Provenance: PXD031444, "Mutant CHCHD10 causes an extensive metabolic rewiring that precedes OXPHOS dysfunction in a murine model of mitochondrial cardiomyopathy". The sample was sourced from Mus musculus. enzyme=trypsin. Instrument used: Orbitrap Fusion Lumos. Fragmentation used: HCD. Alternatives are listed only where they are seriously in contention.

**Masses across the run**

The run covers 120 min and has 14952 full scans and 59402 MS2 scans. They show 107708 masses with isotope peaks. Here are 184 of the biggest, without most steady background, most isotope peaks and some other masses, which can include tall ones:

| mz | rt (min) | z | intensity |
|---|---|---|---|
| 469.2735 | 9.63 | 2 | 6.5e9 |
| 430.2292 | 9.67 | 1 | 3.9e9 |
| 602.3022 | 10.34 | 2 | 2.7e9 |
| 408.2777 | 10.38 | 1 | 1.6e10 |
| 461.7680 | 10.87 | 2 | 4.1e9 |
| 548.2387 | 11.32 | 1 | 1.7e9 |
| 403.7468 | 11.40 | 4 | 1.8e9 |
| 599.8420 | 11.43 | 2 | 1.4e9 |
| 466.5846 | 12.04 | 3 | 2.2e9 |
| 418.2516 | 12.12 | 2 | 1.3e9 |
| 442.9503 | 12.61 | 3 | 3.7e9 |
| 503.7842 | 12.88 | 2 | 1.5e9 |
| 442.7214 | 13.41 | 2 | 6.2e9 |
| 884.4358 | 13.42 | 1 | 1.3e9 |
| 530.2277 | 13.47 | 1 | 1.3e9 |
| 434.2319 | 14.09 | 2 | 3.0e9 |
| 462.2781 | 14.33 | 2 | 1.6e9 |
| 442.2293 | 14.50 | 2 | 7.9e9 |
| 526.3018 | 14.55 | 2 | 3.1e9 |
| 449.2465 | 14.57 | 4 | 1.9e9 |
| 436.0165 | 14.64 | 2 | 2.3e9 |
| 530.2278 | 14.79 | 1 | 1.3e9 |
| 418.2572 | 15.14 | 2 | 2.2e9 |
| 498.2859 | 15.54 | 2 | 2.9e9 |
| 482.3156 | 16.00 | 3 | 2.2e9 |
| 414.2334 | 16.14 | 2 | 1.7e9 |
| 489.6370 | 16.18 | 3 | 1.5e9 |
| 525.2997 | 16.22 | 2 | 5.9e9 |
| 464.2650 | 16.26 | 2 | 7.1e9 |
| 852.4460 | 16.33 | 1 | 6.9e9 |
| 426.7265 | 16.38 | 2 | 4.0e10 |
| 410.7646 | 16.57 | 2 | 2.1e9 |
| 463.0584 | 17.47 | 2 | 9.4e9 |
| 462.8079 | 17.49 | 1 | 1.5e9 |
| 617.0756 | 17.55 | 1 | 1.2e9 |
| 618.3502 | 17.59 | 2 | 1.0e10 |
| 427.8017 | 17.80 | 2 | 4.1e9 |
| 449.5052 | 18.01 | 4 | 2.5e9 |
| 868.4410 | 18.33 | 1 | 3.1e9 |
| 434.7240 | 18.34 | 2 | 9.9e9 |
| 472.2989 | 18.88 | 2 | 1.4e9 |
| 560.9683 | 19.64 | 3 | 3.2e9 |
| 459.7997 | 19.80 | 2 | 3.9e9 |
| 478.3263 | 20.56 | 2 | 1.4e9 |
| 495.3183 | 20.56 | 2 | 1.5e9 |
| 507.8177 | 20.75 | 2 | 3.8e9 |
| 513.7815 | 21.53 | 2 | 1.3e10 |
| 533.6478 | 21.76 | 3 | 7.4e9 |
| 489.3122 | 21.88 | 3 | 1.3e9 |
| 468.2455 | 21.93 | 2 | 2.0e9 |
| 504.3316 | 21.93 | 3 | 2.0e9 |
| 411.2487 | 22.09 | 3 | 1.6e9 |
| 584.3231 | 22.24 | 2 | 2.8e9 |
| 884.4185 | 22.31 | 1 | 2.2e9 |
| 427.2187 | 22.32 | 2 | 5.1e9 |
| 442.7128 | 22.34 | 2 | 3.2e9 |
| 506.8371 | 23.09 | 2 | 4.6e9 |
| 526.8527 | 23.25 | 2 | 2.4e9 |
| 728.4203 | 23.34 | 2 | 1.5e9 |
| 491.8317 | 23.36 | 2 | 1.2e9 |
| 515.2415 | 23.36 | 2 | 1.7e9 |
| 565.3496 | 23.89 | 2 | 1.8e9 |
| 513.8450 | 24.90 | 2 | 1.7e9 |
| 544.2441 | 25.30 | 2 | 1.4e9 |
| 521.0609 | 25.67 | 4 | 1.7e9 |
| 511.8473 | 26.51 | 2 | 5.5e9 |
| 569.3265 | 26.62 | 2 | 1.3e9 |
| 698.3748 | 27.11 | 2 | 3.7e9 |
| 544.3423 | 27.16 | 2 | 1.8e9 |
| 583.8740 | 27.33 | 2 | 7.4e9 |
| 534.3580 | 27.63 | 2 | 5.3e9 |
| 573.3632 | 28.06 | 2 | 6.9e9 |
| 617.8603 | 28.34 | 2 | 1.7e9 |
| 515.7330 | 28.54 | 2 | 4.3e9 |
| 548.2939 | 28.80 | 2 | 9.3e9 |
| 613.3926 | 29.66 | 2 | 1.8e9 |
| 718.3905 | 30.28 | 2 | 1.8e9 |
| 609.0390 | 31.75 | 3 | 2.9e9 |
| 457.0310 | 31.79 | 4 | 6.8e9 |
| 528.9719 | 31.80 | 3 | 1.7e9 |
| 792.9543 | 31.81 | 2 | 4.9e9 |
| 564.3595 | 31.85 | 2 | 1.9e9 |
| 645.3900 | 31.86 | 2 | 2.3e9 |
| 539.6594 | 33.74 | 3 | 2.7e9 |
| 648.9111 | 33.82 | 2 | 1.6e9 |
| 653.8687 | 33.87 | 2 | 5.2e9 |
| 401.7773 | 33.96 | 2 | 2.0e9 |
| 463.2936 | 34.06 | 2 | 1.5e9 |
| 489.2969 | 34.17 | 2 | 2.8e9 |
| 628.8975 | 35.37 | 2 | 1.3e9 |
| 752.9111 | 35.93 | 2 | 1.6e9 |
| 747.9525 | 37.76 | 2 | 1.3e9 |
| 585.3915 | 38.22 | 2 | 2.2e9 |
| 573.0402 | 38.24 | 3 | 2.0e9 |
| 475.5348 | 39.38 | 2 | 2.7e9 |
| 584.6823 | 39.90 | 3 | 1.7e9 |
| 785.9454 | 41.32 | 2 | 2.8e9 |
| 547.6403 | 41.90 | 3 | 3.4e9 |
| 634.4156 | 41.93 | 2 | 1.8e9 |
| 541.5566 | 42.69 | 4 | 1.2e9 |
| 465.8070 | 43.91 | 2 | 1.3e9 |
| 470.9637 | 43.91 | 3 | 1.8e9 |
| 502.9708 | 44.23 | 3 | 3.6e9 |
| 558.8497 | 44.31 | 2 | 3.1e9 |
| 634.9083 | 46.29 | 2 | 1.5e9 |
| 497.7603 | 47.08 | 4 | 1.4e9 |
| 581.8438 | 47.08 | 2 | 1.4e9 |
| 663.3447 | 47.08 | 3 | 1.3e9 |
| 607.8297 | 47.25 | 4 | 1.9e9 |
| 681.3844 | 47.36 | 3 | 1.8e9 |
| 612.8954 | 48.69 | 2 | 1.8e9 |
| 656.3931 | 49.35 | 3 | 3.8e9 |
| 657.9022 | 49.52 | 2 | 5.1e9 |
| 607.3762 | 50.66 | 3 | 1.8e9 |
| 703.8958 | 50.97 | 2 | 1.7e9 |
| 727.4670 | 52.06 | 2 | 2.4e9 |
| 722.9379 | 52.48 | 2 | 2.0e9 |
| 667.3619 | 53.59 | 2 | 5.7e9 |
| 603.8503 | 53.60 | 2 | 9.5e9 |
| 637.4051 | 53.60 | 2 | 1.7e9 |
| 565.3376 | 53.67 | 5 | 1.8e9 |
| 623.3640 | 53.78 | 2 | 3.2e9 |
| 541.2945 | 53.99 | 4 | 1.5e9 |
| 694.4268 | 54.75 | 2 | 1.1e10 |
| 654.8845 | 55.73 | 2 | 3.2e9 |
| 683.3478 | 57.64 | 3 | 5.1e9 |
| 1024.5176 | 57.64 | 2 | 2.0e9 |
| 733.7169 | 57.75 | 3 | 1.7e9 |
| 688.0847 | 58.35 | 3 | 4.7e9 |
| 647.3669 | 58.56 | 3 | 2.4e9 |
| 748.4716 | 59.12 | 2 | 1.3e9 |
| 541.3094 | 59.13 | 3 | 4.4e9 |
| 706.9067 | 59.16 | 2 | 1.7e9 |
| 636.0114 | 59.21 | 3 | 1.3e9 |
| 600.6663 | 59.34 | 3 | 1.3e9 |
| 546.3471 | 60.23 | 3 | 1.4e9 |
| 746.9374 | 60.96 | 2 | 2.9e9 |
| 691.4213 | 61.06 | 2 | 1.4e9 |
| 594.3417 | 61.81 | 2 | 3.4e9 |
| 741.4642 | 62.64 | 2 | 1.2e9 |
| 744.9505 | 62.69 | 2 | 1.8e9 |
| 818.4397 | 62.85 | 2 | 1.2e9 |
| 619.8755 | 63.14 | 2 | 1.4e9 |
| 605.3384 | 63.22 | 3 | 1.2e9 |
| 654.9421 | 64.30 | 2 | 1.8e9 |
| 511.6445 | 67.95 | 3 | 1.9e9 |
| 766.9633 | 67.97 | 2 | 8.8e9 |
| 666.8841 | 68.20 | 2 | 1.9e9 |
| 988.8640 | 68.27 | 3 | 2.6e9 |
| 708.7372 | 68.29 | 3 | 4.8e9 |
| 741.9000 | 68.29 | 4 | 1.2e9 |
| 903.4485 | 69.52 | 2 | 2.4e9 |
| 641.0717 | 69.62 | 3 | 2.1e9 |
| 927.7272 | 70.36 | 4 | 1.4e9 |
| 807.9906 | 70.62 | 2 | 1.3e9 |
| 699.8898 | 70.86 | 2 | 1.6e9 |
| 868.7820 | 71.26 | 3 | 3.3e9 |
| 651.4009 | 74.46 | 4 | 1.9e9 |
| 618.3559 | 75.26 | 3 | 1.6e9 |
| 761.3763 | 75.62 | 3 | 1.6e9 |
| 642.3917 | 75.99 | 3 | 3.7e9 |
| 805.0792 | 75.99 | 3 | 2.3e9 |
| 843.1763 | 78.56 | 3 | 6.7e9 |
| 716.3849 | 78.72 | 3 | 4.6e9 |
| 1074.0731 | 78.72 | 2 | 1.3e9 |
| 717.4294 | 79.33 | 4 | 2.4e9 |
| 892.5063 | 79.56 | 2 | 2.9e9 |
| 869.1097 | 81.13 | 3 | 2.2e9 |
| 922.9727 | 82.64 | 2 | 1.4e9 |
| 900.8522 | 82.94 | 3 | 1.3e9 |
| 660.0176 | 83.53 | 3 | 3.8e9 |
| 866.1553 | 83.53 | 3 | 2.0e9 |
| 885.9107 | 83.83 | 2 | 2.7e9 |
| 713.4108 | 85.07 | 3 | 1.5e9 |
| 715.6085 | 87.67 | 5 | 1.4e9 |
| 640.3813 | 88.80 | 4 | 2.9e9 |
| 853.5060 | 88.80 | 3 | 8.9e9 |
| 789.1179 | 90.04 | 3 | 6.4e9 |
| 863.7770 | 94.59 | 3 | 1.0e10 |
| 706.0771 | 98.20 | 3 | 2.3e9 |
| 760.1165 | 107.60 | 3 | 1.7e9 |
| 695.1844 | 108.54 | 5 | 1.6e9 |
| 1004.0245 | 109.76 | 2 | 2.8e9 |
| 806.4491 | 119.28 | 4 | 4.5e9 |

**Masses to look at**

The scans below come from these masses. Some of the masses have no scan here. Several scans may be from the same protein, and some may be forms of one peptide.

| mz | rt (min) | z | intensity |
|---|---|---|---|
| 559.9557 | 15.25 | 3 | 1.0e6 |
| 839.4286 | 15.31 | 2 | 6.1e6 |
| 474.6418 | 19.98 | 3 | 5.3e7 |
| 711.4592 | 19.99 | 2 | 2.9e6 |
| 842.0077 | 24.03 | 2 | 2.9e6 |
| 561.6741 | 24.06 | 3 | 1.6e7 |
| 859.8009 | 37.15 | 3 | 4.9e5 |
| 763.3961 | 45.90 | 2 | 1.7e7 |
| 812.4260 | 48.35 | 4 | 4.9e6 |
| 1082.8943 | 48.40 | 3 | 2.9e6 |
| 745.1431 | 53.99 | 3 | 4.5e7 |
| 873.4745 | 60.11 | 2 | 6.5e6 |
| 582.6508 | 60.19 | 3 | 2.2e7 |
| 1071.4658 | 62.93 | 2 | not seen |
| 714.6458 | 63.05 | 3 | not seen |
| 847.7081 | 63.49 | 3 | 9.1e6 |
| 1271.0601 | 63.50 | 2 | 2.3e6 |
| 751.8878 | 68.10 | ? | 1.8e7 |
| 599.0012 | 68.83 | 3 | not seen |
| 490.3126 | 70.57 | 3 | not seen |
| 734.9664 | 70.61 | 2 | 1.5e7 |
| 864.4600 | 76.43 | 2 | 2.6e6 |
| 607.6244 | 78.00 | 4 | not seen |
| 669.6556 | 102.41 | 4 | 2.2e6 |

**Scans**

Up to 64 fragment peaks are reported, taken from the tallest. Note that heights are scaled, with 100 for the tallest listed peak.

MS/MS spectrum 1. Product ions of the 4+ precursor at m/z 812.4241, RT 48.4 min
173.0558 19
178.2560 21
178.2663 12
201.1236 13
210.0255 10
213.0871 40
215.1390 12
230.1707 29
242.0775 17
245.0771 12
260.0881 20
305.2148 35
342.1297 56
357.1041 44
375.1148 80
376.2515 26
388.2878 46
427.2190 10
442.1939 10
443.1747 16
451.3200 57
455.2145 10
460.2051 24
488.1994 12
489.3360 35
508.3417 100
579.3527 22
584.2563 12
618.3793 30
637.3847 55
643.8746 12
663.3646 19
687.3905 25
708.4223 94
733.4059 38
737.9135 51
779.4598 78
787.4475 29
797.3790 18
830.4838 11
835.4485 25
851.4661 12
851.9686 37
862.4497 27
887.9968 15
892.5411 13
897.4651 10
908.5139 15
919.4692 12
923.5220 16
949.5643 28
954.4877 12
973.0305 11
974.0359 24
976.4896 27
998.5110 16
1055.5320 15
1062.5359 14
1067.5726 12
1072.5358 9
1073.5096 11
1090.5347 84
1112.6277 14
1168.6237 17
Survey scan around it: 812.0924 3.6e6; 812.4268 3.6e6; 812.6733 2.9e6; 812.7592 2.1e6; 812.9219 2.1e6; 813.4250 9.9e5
Candidates:
- (tmtpro)-AIEDEGGNPDEIEVTSEC(cam)NK(tmtpro)K(tmtpro)	confident, 99%
Fragment annotation:
- 1090.5347: b8
- 451.3200: y1
- 342.1297: PDE internal
- 737.9135: y7^2+
- 733.4059: b4
- 851.9686: y9^2+
- 489.3360: b2
- 305.2148: intact tag
- 618.3793: b3
- 787.4475: y8^2+
- 862.4497: b5
- 976.4896: b7
- 376.2515: b1
- 687.3905: y6^2+
- 579.3527: y4^2+
- 908.5139: y10^2+
- 1062.5359: a8
- 584.2563: PDEIE internal
- 919.4692: b6
- 643.8746: y5^2+
- 1073.5096: b8-17
- 973.0305: y11^2+
- 455.2145: PDEI internal

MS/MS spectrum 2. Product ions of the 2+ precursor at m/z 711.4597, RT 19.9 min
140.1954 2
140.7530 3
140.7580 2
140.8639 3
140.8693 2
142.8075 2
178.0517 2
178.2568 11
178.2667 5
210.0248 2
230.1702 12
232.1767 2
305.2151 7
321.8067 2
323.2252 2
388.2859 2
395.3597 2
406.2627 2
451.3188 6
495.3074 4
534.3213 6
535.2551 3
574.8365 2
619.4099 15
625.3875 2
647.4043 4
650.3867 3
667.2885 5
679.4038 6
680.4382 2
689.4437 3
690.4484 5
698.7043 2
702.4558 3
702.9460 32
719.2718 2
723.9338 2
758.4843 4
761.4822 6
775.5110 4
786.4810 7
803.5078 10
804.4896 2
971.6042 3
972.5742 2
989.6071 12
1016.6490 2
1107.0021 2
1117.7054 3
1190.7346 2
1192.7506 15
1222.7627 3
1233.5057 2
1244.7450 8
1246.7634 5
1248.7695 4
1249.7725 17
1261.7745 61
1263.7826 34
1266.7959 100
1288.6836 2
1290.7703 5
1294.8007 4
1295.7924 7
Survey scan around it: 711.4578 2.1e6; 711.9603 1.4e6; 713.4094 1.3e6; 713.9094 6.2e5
Candidates:
- (tmtpro)-TQIRPAK(tmtpro)	confident, 98%
Fragment annotation:
- 702.9460: precursor-17^2+
- 619.4099: y3
- 803.5078: b4
- 305.2151: intact tag
- 786.4810: b4-17
- 451.3188: y1
- 534.3213: b2
- 758.4843: y4-17
- 647.4043: b3
- 775.5110: y4
- 971.6042: b6
- 702.4558: precursor-18^2+
- 1016.6490: y6
- 406.2627: b1

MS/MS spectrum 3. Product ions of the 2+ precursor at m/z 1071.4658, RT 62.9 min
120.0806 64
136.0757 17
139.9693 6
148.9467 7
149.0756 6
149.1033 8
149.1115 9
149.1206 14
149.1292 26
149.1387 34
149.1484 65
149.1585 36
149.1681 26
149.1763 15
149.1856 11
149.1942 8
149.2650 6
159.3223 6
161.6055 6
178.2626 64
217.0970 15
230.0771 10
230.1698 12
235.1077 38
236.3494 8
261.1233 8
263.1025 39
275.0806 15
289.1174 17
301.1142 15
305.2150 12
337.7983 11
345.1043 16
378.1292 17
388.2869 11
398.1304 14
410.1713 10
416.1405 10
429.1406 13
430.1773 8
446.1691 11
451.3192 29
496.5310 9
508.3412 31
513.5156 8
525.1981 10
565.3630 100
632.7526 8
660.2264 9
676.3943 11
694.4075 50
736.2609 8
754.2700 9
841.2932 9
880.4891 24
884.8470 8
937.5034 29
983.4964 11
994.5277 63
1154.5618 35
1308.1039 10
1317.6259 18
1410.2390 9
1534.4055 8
Candidates:
- FDFDDGGAYC(cam)GGWEGGK(tmtpro)	confident, 99%
Fragment annotation:
- 565.3630: y3
- 120.0806: Imm-F
- 994.5277: y7
- 694.4075: y4
- 263.1025: b2
- 235.1077: a2
- 1154.5618: y8
- 508.3412: y2
- 937.5034: y6
- 451.3192: y1
- 880.4891: y5
- 1317.6259: y9
- 136.0757: Imm-Y
- 378.1292: DFD internal
- 345.1043: DDGG internal
- 301.1142: DGGA internal
- 275.0806: C(cam)GG internal
- 305.2150: intact tag
- 676.3943: y4-18
- 230.0771: DGG internal
- 525.1981: b4
- 410.1713: b3
- 754.2700: b7
- 736.2609: b7-18

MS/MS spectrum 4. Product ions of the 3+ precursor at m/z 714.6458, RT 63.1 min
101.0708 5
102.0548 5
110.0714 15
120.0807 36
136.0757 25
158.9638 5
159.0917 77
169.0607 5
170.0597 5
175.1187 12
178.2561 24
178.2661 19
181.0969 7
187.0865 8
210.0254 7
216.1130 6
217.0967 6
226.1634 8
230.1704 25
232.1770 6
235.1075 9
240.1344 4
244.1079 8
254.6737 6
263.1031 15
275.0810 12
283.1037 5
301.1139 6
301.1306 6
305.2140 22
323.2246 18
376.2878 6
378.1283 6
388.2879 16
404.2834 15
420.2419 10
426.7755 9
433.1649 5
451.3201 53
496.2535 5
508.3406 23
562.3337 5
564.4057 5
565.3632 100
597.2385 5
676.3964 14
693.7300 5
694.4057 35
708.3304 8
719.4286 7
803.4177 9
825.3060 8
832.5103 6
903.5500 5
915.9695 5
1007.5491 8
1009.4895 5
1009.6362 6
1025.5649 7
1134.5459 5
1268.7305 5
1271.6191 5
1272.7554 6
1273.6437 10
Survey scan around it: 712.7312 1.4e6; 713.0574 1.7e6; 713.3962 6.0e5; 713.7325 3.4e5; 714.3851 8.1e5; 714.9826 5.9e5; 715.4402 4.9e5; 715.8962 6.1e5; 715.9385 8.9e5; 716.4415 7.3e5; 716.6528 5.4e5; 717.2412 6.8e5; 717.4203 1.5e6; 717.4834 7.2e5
The same neutral mass as scan 3, in a different charge state and at about the same time. Shared peaks include that scan's b2, y1, y2, y3 and y4.
Candidates:
- FDFDDGGAYC(cam)GGWEGGK(tmtpro)	fairly confident, 90%
Fragment annotation:
- 565.3632: y3
- 159.0917: Imm-W
- 451.3201: y1
- 120.0807: Imm-F
- 694.4057: y4
- 136.0757: Imm-Y
- 508.3406: y2
- 305.2140: intact tag
- 263.1031: b2
- 676.3964: y4-18
- 275.0810: C(cam)GG internal
- 235.1075: a2
- 226.1634: y1^2+
- 244.1079: GW internal
- 825.3060: b8
- 301.1306: GGW internal
- 378.1283: DFD internal
- 216.1130: GW-28 internal
- 254.6737: y2^2+
- 301.1139: DGGA internal
- 102.0548: Imm-E

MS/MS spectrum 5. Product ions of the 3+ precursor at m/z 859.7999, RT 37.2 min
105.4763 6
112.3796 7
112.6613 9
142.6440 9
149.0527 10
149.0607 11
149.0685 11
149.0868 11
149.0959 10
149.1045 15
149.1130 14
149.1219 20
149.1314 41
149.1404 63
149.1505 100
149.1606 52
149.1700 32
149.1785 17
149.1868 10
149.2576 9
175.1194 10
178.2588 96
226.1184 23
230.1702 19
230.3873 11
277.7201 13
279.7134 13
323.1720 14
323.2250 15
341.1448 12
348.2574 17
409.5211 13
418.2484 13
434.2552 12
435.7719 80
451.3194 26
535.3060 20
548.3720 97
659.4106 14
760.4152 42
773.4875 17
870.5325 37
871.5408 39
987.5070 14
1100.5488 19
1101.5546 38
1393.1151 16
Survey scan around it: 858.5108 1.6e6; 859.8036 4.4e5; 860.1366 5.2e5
Candidates:
- (tmtpro)-ETPQPEGGPPSPAGTPPQPK(tmtpro)	fairly confident, 90%
Fragment annotation:
- 548.3720: y2
- 435.7719: y5^2+
- 760.4152: b4
- 871.5408: y5 13C
- 870.5325: y5
- 451.3194: y1
- 226.1184: PAG internal
- 535.3060: b2
- 1100.5488: b8
- 773.4875: y4
- 659.4106: y3-17
- 323.1720: PQP internal
- 434.2552: b1
- 341.1448: PEGG internal

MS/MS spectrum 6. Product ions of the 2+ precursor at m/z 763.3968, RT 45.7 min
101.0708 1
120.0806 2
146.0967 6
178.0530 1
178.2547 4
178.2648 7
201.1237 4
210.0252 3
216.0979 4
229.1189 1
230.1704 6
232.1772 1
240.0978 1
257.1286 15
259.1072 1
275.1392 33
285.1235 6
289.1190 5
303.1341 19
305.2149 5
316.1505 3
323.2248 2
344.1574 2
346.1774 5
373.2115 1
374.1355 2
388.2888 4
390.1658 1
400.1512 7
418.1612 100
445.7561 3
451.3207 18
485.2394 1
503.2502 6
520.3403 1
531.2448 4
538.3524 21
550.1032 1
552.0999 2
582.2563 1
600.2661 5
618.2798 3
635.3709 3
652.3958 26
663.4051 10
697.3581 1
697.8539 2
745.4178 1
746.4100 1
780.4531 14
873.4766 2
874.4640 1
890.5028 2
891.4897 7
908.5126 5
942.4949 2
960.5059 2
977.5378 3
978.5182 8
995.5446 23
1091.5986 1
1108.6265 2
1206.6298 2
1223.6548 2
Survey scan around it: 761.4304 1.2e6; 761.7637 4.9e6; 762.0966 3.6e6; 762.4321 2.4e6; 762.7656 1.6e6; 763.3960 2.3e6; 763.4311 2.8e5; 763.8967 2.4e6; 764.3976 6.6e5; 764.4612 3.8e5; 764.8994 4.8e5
Candidates: unknown

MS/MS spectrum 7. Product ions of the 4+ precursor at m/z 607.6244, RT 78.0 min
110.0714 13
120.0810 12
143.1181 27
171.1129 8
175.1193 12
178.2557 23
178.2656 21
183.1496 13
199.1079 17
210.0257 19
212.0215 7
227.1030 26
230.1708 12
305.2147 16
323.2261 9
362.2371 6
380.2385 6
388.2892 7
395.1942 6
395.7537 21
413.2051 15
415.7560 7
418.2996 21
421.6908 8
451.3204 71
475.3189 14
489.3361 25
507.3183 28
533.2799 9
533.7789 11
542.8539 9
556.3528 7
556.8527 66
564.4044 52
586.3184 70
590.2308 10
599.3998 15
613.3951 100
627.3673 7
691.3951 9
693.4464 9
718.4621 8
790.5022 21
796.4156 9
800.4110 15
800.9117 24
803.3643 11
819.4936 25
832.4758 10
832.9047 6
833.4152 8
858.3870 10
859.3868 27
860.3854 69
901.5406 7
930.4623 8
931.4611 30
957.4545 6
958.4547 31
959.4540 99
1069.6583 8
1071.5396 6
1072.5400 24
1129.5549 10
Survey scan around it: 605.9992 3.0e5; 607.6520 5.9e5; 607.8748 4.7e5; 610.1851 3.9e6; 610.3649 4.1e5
Candidates:
- (tmtpro)-FK(tmtpro)EVIPISDPELK(tmtpro)	confident, 99%
Fragment annotation:
- 613.3951: b5^2+
- 451.3204: y1
- 556.8527: b4^2+
- 564.4044: y2
- 507.3183: b3^2+
- 819.4936: b9^2+
- 395.7537: y4^2+
- 790.5022: y4
- 305.2147: intact tag
- 413.2051: PISD internal
- 120.0810: Imm-F
- 693.4464: y3
- 718.4621: b7^2+

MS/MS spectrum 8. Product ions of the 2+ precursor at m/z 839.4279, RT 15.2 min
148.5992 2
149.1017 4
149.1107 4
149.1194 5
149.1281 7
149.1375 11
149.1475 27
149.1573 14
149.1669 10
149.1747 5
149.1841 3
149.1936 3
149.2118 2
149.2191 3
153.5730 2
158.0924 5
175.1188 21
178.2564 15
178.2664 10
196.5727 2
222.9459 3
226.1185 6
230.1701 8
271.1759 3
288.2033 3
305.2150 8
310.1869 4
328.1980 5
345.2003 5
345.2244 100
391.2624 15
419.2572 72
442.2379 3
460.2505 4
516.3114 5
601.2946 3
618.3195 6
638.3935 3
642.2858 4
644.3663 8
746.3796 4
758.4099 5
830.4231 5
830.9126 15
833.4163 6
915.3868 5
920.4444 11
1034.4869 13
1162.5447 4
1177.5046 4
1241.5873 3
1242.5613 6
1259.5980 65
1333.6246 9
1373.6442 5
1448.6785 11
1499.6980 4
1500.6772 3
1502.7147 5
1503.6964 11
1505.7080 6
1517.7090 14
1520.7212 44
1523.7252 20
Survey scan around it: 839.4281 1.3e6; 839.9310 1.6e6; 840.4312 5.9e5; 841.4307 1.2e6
Candidates:
- (tmtpro)-NPQNSSQSADGLR	confident, 99%
Fragment annotation:
- 345.2244: y3
- 419.2572: b1
- 1259.5980: y12
- 175.1188: y1
- 391.2624: a1
- 830.9126: precursor-17^2+
- 1034.4869: y10
- 920.4444: y9
- 1333.6246: b10
- 644.3663: b3
- 305.2150: intact tag
- 833.4163: y8
- 618.3195: y6
- 1242.5613: y12-17
- 226.1185: PQ internal
- 758.4099: b4
- 830.4231: precursor-18^2+
- 158.0924: y1-17
- 516.3114: b2
- 328.1980: y3-17
- 746.3796: y7
- 1162.5447: y11
- 460.2505: y4
- 642.2858: PQNSSQ internal
- 271.1759: y2-17
- 601.2946: y6-17
- 1241.5873: y12-18
- 288.2033: y2
- 442.2379: y4-18

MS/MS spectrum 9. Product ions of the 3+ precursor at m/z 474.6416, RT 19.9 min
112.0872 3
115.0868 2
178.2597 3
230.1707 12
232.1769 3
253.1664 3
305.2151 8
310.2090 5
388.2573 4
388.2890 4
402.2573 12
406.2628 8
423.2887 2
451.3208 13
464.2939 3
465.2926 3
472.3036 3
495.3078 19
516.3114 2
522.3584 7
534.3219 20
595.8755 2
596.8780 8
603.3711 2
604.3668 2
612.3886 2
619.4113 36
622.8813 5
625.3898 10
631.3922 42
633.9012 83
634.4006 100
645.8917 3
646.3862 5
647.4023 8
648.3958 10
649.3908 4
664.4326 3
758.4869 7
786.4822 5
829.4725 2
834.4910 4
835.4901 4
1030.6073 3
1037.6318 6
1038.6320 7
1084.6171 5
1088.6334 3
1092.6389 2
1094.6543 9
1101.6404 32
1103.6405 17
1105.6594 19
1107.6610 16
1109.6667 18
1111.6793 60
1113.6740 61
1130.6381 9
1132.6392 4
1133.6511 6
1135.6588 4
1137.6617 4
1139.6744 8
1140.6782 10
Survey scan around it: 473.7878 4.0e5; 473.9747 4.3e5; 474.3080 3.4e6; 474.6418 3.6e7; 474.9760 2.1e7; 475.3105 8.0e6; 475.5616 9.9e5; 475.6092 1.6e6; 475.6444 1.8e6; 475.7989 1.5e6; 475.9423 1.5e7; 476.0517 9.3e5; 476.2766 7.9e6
The same neutral mass as scan 2, at another charge and at about the same time. Recurring here: that scan's b1, b2, b3, y1 and y3.
Candidates:
- (tmtpro)-TQIRPAK(tmtpro)	confident, 99%
Fragment annotation:
- 619.4113: y3
- 534.3219: b2
- 451.3208: y1
- 402.2573: b4^2+
- 406.2628: b1
- 647.4023: b3
- 305.2151: intact tag
- 522.3584: y2
- 758.4869: y4-17
- 310.2090: y3^2+
- 786.4822: b4-17
- 388.2573: y4^2+
- 253.1664: y2-17^2+
- 112.0872: Imm-R-17
- 516.3114: b2-18

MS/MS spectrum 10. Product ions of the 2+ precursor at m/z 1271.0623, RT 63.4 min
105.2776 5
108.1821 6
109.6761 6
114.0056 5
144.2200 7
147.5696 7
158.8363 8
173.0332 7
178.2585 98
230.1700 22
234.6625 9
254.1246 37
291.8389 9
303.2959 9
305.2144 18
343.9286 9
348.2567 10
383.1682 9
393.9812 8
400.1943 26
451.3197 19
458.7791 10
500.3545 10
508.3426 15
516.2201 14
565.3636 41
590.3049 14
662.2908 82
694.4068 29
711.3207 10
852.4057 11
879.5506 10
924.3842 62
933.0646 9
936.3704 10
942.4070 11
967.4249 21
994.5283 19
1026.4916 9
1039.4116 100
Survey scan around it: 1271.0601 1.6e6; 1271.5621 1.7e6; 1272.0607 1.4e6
Relative to scan 3, the neutral mass is about 399.19 Da heavier. The peaks in common include that scan's y1, y2, y3, y4 and y7. Shifted by that mass: scan 3's b2 to 662.2908 (b6 here), b4 to 924.3842 (b8 here).
Candidates:
- (ac)-SGGRFDFDDGGAYC(cam)GGWEGGK(tmtpro)	fairly confident, 90%
Fragment annotation:
- 1039.4116: b9
- 662.2908: b6
- 924.3842: b8
- 565.3636: y3
- 694.4068: y4
- 400.1943: b4
- 994.5283: y7
- 451.3197: y1
- 305.2144: intact tag
- 508.3426: y2
- 383.1682: b4-17

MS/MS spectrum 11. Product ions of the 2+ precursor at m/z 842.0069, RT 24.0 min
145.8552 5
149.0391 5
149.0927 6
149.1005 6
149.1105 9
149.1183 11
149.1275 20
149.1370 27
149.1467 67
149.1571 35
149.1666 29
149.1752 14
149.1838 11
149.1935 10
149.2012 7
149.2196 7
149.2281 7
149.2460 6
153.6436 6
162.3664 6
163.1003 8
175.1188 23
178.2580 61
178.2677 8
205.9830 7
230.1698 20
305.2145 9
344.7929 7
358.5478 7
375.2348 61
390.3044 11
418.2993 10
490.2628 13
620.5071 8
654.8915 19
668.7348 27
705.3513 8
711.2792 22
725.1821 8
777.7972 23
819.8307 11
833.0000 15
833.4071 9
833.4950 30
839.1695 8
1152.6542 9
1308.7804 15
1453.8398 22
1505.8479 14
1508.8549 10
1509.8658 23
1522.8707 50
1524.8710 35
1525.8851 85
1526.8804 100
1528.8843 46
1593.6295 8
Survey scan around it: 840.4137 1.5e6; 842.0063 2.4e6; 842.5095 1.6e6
Candidates:
- (tmtpro)-IK(tmtpro)QSQDLSR	confident, 99%
Fragment annotation:
- 375.2348: y3
- 833.4950: precursor-17^2+
- 175.1188: y1
- 654.8915: b6^2+
- 833.0000: precursor-18^2+
- 1308.7804: b6
- 490.2628: y4
- 390.3044: a1
- 418.2993: b1
- 833.4071: y7
- 305.2145: intact tag
- 705.3513: y6

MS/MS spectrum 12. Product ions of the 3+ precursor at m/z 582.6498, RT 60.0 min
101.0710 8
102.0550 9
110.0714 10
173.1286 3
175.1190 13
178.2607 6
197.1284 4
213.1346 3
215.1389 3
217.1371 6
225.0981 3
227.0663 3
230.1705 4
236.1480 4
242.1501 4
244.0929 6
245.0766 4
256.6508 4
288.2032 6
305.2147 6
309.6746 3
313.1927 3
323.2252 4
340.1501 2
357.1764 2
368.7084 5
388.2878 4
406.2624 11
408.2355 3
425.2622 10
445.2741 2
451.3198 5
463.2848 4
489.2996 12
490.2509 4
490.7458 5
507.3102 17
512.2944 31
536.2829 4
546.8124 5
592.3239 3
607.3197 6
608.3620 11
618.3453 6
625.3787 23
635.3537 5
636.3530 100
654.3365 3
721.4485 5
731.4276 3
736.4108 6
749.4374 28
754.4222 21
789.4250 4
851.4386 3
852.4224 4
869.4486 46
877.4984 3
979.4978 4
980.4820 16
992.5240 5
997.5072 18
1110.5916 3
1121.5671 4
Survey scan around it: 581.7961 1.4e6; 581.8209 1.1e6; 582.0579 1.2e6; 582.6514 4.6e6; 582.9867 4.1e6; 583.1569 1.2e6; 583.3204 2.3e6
Candidates:
- (tmtpro)-TTELQDELSHLR	confident, 99%
Fragment annotation:
- 636.3530: b3
- 869.4486: y7
- 512.2944: y4
- 749.4374: b4
- 625.3787: y5
- 754.4222: y6
- 997.5072: y8
- 507.3102: b2
- 980.4820: y8-17
- 175.1190: y1
- 489.2996: b2-18
- 608.3620: a3
- 406.2624: b1
- 425.2622: y3
- 110.0714: Imm-H
- 102.0550: Imm-E
- 101.0710: Imm-Q
- 736.4108: y6-18
- 288.2032: y2
- 244.0929: QD internal
- 305.2147: intact tag
- 618.3453: b3-18
- 490.7458: y8-17^2+
- 992.5240: b6
- 368.7084: y6-18^2+
- 979.4978: y8-18
- 490.2509: y8-18^2+
- 256.6508: y4^2+
- 1121.5671: b7
- 245.0766: DE internal
- 242.1501: LQ internal
- 852.4224: y7-17
- 1110.5916: y9
- 877.4984: b5
- 213.1346: y3^2+
- 731.4276: b4-18
- 408.2355: y3-17
- 225.0981: SH internal
- 227.0663: DE-18 internal
- 313.1927: y5^2+
- 851.4386: y7-18
- 357.1764: LQD internal

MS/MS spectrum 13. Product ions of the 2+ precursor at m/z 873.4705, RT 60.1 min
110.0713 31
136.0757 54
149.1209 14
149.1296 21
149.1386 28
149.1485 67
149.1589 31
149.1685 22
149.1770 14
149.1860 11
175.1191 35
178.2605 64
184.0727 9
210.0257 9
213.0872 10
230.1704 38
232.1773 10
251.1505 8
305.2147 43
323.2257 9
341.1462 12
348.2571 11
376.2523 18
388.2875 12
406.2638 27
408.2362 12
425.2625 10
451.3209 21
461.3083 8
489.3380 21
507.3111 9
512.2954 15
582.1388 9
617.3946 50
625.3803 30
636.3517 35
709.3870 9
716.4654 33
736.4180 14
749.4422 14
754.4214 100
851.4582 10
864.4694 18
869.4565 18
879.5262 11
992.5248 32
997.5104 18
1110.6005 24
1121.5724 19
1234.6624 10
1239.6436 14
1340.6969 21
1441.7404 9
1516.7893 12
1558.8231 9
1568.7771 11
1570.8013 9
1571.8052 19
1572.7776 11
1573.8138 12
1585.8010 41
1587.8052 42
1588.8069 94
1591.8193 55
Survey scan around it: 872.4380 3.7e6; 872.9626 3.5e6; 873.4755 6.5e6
The same neutral mass as scan 12, at another charge and at about the same time. Shared peaks include that scan's y1, y3, y4, y5, y6, y7, y8 and y9.
Candidates:
- (tmtpro)-TTELQDELSHLR	confident, 99%
Fragment annotation:
- 754.4214: y6
- 305.2147: intact tag
- 636.3517: b3
- 175.1191: y1
- 992.5248: b6
- 110.0713: Imm-H
- 625.3803: y5
- 406.2638: b1
- 1110.6005: y9
- 1340.6969: y11
- 1571.8052: b11
- 1121.5724: b7
- 997.5104: y8
- 869.4565: y7
- 864.4694: precursor-18^2+
- 512.2954: y4
- 736.4180: y6-18
- 1239.6436: y10
- 749.4422: b4
- 408.2362: y3-17
- 425.2625: y3
- 1234.6624: b8
- 1441.7404: b10-17
- 507.3111: b2

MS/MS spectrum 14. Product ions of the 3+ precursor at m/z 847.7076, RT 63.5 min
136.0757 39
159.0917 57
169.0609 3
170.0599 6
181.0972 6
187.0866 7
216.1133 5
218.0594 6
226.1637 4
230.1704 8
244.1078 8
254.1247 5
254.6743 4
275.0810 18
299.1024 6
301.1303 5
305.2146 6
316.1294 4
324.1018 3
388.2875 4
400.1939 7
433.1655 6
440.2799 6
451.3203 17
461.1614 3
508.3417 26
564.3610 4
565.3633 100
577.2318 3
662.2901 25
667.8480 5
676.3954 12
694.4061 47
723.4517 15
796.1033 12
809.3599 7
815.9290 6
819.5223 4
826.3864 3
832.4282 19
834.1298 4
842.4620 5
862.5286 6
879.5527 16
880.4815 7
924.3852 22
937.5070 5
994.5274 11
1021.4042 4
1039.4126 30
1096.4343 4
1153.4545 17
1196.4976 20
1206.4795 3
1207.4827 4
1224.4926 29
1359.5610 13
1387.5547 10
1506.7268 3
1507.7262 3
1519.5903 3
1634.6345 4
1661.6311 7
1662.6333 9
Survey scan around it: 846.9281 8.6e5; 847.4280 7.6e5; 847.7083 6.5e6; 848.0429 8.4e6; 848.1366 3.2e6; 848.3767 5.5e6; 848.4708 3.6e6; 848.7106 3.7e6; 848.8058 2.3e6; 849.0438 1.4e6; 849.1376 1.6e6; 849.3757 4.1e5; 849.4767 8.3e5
The same neutral mass as scan 10, in a different charge state and at about the same time. Shared peaks include that scan's b6, b8, b9, y1, y2, y3, y4 and y7.
Candidates:
- (ac)-SGGRFDFDDGGAYC(cam)GGWEGGK(tmtpro)	confident, 99%
Fragment annotation:
- 565.3633: y3
- 159.0917: Imm-W
- 694.4061: y4
- 136.0757: Imm-Y
- 1039.4126: b9
- 1224.4926: b12
- 508.3417: y2
- 662.2901: b6
- 924.3852: b8
- 1196.4976: a12
- 275.0810: C(cam)GG internal
- 451.3203: y1
- 1153.4545: b11
- 1359.5610: a13
- 676.3954: y4-18
- 994.5274: y7
- 1387.5547: b13
- 1662.6333: b16 13C
- 244.1078: GW internal
- 400.1939: b4
- 880.4815: y5
- 809.3599: b7
- 1661.6311: b16
- 218.0594: C(cam)G internal
- 305.2146: intact tag
- 216.1133: GW-28 internal
- 301.1303: GGW internal
- 937.5070: y6
- 1096.4343: b10
- 316.1294: WE internal
- 254.6743: y2^2+
- 226.1637: y1^2+
- 1021.4042: b9-18
- 1207.4827: b12-18 13C
- 577.2318: b11^2+
- 324.1018: YC(cam) internal
- 461.1614: C(cam)GGW internal
- 1206.4795: b12-18
- 169.0609: b2-18

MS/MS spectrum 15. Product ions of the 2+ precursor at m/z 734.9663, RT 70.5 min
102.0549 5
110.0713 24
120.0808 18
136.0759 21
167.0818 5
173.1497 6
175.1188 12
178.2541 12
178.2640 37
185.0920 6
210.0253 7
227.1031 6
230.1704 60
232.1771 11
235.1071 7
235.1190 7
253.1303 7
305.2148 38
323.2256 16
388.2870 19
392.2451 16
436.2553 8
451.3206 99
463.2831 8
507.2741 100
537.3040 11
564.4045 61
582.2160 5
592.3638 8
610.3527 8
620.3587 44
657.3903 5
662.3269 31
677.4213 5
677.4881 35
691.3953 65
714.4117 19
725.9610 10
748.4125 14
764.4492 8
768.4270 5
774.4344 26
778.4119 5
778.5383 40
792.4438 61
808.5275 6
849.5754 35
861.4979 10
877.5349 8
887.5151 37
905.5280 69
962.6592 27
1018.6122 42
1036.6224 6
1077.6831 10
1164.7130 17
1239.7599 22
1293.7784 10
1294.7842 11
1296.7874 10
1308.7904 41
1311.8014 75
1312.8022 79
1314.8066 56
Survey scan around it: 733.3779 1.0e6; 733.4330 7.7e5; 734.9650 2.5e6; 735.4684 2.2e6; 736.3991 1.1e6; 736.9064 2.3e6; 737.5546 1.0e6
Candidates:
- (tmtpro)-SDIATLLK(tmtpro)	confident, 99%
Fragment annotation:
- 507.2741: b2
- 451.3206: y1
- 905.5280: b6
- 691.3953: b4
- 564.4045: y2
- 792.4438: b5
- 620.3587: b3
- 1018.6122: b7
- 778.5383: y4
- 305.2148: intact tag
- 887.5151: b6-18
- 849.5754: y5
- 677.4881: y3
- 962.6592: y6
- 774.4344: b5-18
- 392.2451: b1
- 1077.6831: y7
- 725.9610: precursor-18^2+
- 592.3638: a3
- 764.4492: a5
- 877.5349: a6

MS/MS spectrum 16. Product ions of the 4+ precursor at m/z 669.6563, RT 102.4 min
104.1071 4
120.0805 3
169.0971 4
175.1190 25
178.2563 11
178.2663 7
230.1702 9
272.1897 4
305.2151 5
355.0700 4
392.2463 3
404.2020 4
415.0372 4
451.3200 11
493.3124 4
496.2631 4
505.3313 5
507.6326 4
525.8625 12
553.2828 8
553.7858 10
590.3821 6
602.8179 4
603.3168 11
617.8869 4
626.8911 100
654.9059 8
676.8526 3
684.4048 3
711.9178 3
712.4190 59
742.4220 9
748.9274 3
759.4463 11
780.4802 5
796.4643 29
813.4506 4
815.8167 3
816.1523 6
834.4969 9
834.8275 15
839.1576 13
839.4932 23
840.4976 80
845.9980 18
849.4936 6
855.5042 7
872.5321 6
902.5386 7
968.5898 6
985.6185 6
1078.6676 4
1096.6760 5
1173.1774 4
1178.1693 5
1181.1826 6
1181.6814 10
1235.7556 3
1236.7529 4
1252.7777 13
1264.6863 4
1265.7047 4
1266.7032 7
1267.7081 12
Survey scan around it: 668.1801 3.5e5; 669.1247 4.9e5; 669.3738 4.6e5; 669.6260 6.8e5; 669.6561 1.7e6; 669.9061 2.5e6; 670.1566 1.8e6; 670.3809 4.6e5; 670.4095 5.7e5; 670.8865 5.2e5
Candidates:
- (tmtpro)-SLLK(tmtpro)EEDPAVLISEVLRR	confident, 99%
Fragment annotation:
- 626.8911: y11^2+
- 712.4190: b7^2+
- 796.4643: b9^2+
- 175.1190: y1
- 845.9980: b10^2+
- 834.8275: b17^3+ 13C
- 1252.7777: y11
- 525.8625: b4^2+
- 759.4463: y6
- 742.4220: y6-17
- 834.4969: b17^3+
- 654.9059: b6^2+
- 855.5042: y7-17
- 902.5386: b11^2+
- 968.5898: y8-17
- 590.3821: b5^2+
- 872.5321: y7
- 985.6185: y8
- 505.3313: b2
- 305.2151: intact tag
- 272.1897: y4^2+
- 169.0971: PA internal
- 617.8869: y11-18^2+
- 813.4506: y14^2+
- 493.3124: y8^2+
- 1236.7529: y11-17 13C
- 392.2463: b1
- 748.9274: y13^2+
- 1235.7556: y11-17
- 684.4048: y12^2+

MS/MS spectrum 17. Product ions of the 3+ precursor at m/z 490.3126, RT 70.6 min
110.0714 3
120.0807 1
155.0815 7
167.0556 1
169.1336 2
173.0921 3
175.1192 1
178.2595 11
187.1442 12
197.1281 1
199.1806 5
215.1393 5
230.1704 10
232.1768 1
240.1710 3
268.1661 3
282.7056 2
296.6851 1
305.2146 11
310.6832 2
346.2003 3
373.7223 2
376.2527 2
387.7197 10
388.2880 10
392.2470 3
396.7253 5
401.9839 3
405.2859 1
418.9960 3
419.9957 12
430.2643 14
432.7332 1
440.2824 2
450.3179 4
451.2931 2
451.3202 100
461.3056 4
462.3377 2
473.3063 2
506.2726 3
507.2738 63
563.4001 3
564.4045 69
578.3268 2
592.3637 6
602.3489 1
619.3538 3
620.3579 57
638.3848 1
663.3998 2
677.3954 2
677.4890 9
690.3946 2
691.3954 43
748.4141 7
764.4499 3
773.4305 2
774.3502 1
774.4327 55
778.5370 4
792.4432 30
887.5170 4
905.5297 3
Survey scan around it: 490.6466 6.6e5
Same neutral mass as scan 15, in a different charge state and at about the same time. Recurring here: that scan's b3, b4, b5, b6, y1, y2, y3 and y4.
Candidates:
- (tmtpro)-SDIATLLK(tmtpro)	confident, 99%
Fragment annotation:
- 451.3202: y1
- 564.4045: y2
- 507.2738: b2
- 620.3579: b3
- 774.4327: b5-18
- 691.3954: b4
- 792.4432: b5
- 187.1442: TL-28 internal
- 305.2146: intact tag
- 677.4890: y3
- 155.0815: AT-18 internal
- 592.3637: a3
- 215.1393: TL internal
- 778.5370: y4
- 887.5170: b6-18
- 905.5297: b6
- 173.0921: AT internal
- 392.2470: b1
- 764.4499: a5
- 663.3998: a4
- 282.7056: y2^2+
- 197.1281: TL-18 internal
- 602.3489: b3-18

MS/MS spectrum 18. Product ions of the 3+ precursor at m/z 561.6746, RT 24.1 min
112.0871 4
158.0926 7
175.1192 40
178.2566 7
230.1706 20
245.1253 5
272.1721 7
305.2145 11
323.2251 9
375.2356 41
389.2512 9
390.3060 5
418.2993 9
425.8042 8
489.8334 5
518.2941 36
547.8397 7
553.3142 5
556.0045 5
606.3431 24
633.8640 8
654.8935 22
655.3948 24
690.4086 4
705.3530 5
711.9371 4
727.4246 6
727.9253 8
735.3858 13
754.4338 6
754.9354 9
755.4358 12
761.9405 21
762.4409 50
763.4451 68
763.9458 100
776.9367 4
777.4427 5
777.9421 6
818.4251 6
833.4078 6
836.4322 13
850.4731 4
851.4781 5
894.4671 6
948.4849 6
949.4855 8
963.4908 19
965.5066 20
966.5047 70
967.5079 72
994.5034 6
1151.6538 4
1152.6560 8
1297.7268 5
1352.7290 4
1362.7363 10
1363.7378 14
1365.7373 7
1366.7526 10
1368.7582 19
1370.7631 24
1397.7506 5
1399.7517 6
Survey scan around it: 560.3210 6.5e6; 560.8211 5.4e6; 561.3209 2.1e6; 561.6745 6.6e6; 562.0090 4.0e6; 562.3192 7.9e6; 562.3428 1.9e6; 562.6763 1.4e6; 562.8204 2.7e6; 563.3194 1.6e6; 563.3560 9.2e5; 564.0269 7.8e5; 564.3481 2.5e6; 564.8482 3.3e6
Same neutral mass as scan 11, at another charge and at about the same time. Shared peaks include scan 11's b1, b6^2+, y1, y3, y6 and y7.
Candidates:
- (tmtpro)-IK(tmtpro)QSQDLSR	confident, 99%
Fragment annotation:
- 375.2356: y3
- 175.1192: y1
- 655.3948: b6^2+ 13C
- 654.8935: b6^2+
- 305.2145: intact tag
- 418.2993: b1
- 425.8042: b2^2+
- 158.0926: y1-17
- 833.4078: y7
- 489.8334: b3^2+
- 390.3060: a1
- 705.3530: y6
- 245.1253: y2-17
- 112.0871: Imm-R-17

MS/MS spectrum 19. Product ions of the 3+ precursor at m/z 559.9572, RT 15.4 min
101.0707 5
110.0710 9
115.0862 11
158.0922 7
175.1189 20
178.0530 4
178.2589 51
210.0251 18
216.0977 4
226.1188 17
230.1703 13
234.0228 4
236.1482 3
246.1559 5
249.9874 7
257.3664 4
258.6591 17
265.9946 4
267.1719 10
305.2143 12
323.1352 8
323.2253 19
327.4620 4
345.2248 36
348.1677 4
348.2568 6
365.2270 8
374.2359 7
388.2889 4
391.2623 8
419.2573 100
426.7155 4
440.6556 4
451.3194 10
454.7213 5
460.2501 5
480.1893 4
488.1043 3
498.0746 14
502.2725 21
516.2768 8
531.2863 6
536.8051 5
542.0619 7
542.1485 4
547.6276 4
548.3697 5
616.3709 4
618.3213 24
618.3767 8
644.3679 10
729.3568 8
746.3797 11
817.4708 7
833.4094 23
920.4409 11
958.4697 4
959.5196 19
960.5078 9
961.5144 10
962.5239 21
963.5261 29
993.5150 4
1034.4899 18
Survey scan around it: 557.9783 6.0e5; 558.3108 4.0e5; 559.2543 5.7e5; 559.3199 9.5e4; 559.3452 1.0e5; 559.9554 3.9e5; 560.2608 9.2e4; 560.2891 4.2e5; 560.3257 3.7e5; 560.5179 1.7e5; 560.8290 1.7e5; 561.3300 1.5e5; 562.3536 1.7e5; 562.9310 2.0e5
Same neutral mass as scan 8, at another charge and at about the same time. The peaks in common include scan 8's y1, y3, y4, y6, y7, y8, y9 and y10.
Candidates:
- (tmtpro)-NPQNSSQSADGLR	confident, 99%
Fragment annotation:
- 419.2573: b1
- 345.2248: y3
- 618.3213: y6
- 833.4094: y8
- 175.1189: y1
- 1034.4899: y10
- 305.2143: intact tag
- 920.4409: y9
- 746.3797: y7
- 644.3679: b3
- 729.3568: y7-17
- 391.2623: a1
- 158.0922: y1-17
- 531.2863: y5
- 460.2501: y4
- 101.0707: Imm-Q
- 616.3709: a3

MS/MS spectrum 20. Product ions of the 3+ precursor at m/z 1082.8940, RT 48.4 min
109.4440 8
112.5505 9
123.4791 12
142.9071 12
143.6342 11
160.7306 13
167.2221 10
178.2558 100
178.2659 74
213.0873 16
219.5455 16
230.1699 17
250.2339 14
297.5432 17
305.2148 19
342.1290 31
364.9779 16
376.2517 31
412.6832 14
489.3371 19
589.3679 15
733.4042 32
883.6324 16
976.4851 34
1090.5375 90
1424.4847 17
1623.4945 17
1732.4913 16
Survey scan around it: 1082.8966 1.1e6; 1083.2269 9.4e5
The same neutral mass as scan 1, at another charge and at about the same time. The peaks in common include scan 1's b1, b2, b4, b7 and b8.
Candidates:
- (tmtpro)-AIEDEGGNPDEIEVTSEC(cam)NK(tmtpro)K(tmtpro)	fairly confident, 90%
Fragment annotation:
- 1090.5375: b8
- 976.4851: b7
- 733.4042: b4
- 376.2517: b1
- 342.1290: PDE internal
- 489.3371: b2
- 305.2148: intact tag
- 883.6324: y2

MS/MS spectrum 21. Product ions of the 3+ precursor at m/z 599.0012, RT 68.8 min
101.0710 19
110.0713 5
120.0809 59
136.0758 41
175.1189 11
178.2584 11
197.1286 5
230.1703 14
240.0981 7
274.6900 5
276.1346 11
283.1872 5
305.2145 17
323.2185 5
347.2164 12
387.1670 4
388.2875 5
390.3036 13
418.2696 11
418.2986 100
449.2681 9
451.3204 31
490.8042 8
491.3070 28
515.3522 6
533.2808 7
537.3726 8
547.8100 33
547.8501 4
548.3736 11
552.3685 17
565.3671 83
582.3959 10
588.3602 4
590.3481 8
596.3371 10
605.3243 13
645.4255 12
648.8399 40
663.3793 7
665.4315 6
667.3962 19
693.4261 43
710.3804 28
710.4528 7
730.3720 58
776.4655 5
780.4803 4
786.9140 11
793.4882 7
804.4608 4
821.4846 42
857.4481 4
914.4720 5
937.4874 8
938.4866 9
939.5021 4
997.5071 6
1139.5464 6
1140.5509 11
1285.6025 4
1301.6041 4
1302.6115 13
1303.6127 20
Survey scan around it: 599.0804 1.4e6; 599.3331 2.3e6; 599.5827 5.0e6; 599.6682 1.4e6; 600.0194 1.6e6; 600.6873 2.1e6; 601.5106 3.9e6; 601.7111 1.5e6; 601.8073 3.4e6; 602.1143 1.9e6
Candidates:
- (tmtpro)-SGFNFGTLDTK(tmtpro)	confident, 99%
Fragment annotation:
- 120.0809: Imm-F
- 451.3204: y1
- 710.3804: b4
- 667.3962: y3
- 552.3685: y2
- 305.2145: intact tag
- 596.3371: b3
- 449.2681: b2
- 997.5071: b7-18
- 914.4720: b6
- 857.4481: b5
- 780.4803: y4

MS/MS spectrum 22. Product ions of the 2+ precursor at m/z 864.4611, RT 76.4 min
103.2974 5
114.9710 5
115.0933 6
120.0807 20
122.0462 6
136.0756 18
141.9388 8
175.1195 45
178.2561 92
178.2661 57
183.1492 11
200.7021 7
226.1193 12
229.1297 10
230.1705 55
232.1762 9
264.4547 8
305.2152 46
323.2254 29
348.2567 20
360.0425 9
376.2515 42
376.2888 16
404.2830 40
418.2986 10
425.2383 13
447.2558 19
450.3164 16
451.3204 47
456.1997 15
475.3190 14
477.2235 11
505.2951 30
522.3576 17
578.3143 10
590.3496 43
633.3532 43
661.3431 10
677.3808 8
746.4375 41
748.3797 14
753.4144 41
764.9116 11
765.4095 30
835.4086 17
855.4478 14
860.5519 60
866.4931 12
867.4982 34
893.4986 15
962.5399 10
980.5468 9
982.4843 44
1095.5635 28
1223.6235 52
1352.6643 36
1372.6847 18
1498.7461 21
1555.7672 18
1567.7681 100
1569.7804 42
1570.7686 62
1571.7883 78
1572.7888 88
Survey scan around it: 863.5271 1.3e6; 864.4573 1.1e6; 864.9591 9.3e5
Candidates:
- (tmtpro)-AEQLFSSALC(cam)AAR	confident, 99%
Fragment annotation:
- 1223.6235: y11
- 305.2152: intact tag
- 175.1195: y1
- 982.4843: y9
- 633.3532: b3
- 376.2515: b1
- 746.4375: b4
- 1352.6643: y12
- 505.2951: b2
- 1095.5635: y10
- 348.2567: a1
- 120.0807: Imm-F
- 835.4086: y8
- 893.4986: b5
- 748.3797: y7
- 855.4478: precursor-18^2+
- 477.2235: y4
- 229.1297: y2-17
- 661.3431: y6
- 980.5468: b6
Further peaks fit a co-eluting peptide: (tmtpro)-VADYIPQLAK(tmtpro), 2+, precursor 863.53. Ions: y1 451.3204, b2 475.3190, y2 522.3576, b3 590.3496, b4 753.4144, y5 860.5519, b5 866.4931

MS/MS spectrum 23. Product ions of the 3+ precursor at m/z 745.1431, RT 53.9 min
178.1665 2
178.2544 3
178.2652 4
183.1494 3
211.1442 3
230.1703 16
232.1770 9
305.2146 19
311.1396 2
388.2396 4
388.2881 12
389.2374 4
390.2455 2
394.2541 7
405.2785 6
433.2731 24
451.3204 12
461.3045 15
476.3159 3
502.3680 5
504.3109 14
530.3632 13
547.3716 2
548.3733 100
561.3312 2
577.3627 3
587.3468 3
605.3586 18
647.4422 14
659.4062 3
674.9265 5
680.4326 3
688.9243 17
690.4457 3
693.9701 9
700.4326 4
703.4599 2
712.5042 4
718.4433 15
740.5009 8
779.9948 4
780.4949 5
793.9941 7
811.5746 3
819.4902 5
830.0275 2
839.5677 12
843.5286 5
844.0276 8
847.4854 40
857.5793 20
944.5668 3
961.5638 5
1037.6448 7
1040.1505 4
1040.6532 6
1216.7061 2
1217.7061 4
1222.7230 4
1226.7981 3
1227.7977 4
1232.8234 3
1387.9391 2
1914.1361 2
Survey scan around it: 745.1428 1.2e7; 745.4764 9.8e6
Candidates:
- (tmtpro)-QATLEPK(tmtpro)PIVPK(tmtpro)	confident, 99%
Fragment annotation:
- 548.3733: y2
- 847.4854: b5
- 433.2731: b1
- 857.5793: y5
- 305.2146: intact tag
- 605.3586: b3
- 688.9243: b7^2+
- 718.4433: b4
- 647.4422: y3
- 504.3109: b2
- 530.3632: y2-18
- 451.3204: y1
- 839.5677: PK(tmtpro)PIV internal
- 693.9701: y7^2+
- 844.0276: b10^2+ 13C
- 740.5009: PK(tmtpro)PI internal
- 793.9941: b9^2+
- 405.2785: a1
- 819.4902: a5
- 843.5286: b10^2+
- 700.4326: b4-18
- 211.1442: PI internal
- 587.3468: b3-18
- 183.1494: PI-28 internal
- 690.4457: a4
- 659.4062: EPK(tmtpro) internal
- 476.3159: a2
- 577.3627: a3

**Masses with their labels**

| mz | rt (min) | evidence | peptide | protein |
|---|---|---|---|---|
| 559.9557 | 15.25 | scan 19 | (tmtpro)-NPQNSSQSADGLR | U2af1 |
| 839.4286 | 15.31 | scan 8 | (tmtpro)-NPQNSSQSADGLR | U2af1 |
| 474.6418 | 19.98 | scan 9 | (tmtpro)-TQIRPAK(tmtpro) | Gcdh |
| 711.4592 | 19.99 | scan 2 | (tmtpro)-TQIRPAK(tmtpro) | Gcdh |
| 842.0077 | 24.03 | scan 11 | (tmtpro)-IK(tmtpro)QSQDLSR | Mtfr1l |
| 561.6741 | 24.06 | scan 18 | (tmtpro)-IK(tmtpro)QSQDLSR | Mtfr1l |
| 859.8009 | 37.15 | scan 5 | (tmtpro)-ETPQPEGGPPSPAGTPPQPK(tmtpro) | Jph2 |
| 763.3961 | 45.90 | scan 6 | no label | - |
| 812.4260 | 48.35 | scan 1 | (tmtpro)-AIEDEGGNPDEIEVTSEC(cam)NK(tmtpro)K(tmtpro) | Safb |
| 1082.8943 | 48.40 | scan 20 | (tmtpro)-AIEDEGGNPDEIEVTSEC(cam)NK(tmtpro)K(tmtpro) | Safb |
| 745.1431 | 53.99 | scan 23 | (tmtpro)-QATLEPK(tmtpro)PIVPK(tmtpro) | Jph2 |
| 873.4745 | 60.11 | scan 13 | (tmtpro)-TTELQDELSHLR | Mtfr1l |
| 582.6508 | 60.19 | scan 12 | (tmtpro)-TTELQDELSHLR | Mtfr1l |
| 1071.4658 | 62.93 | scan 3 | FDFDDGGAYC(cam)GGWEGGK(tmtpro) | Jph2 |
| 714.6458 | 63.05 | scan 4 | FDFDDGGAYC(cam)GGWEGGK(tmtpro) | Jph2 |
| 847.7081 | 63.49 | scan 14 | (ac)-SGGRFDFDDGGAYC(cam)GGWEGGK(tmtpro) | Jph2 |
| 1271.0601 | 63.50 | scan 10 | (ac)-SGGRFDFDDGGAYC(cam)GGWEGGK(tmtpro) | Jph2 |
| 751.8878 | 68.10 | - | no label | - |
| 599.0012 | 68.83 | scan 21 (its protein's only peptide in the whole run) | (tmtpro)-SGFNFGTLDTK(tmtpro) | Nup153 (rests on one peptide) |
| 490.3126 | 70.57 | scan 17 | (tmtpro)-SDIATLLK(tmtpro) | Usp15 |
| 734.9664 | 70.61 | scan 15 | (tmtpro)-SDIATLLK(tmtpro) | Usp15 |
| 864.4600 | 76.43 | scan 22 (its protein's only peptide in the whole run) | (tmtpro)-AEQLFSSALC(cam)AAR | Pdxp (rests on one peptide) |
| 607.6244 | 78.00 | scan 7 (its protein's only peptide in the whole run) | (tmtpro)-FK(tmtpro)EVIPISDPELK(tmtpro) | Ppp4r3a (rests on one peptide) |
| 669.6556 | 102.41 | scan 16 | (tmtpro)-SLLK(tmtpro)EEDPAVLISEVLRR | Mtfr1l |

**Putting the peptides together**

- Scans 3, 4, 5, 10, 14 and 23: 4 peptides of Junctophilin-2 (Jph2, Q9ET78). These scans cover residues 2-22, 469-488 and 619-630 of its 696 residues.
- Scans 11, 12, 13, 16 and 18: 3 peptides of Mitochondrial fission regulator 1-like (Mtfr1l, Q9CWE0). These scans cover residues 125-136 and 249-275 of its 289 residues.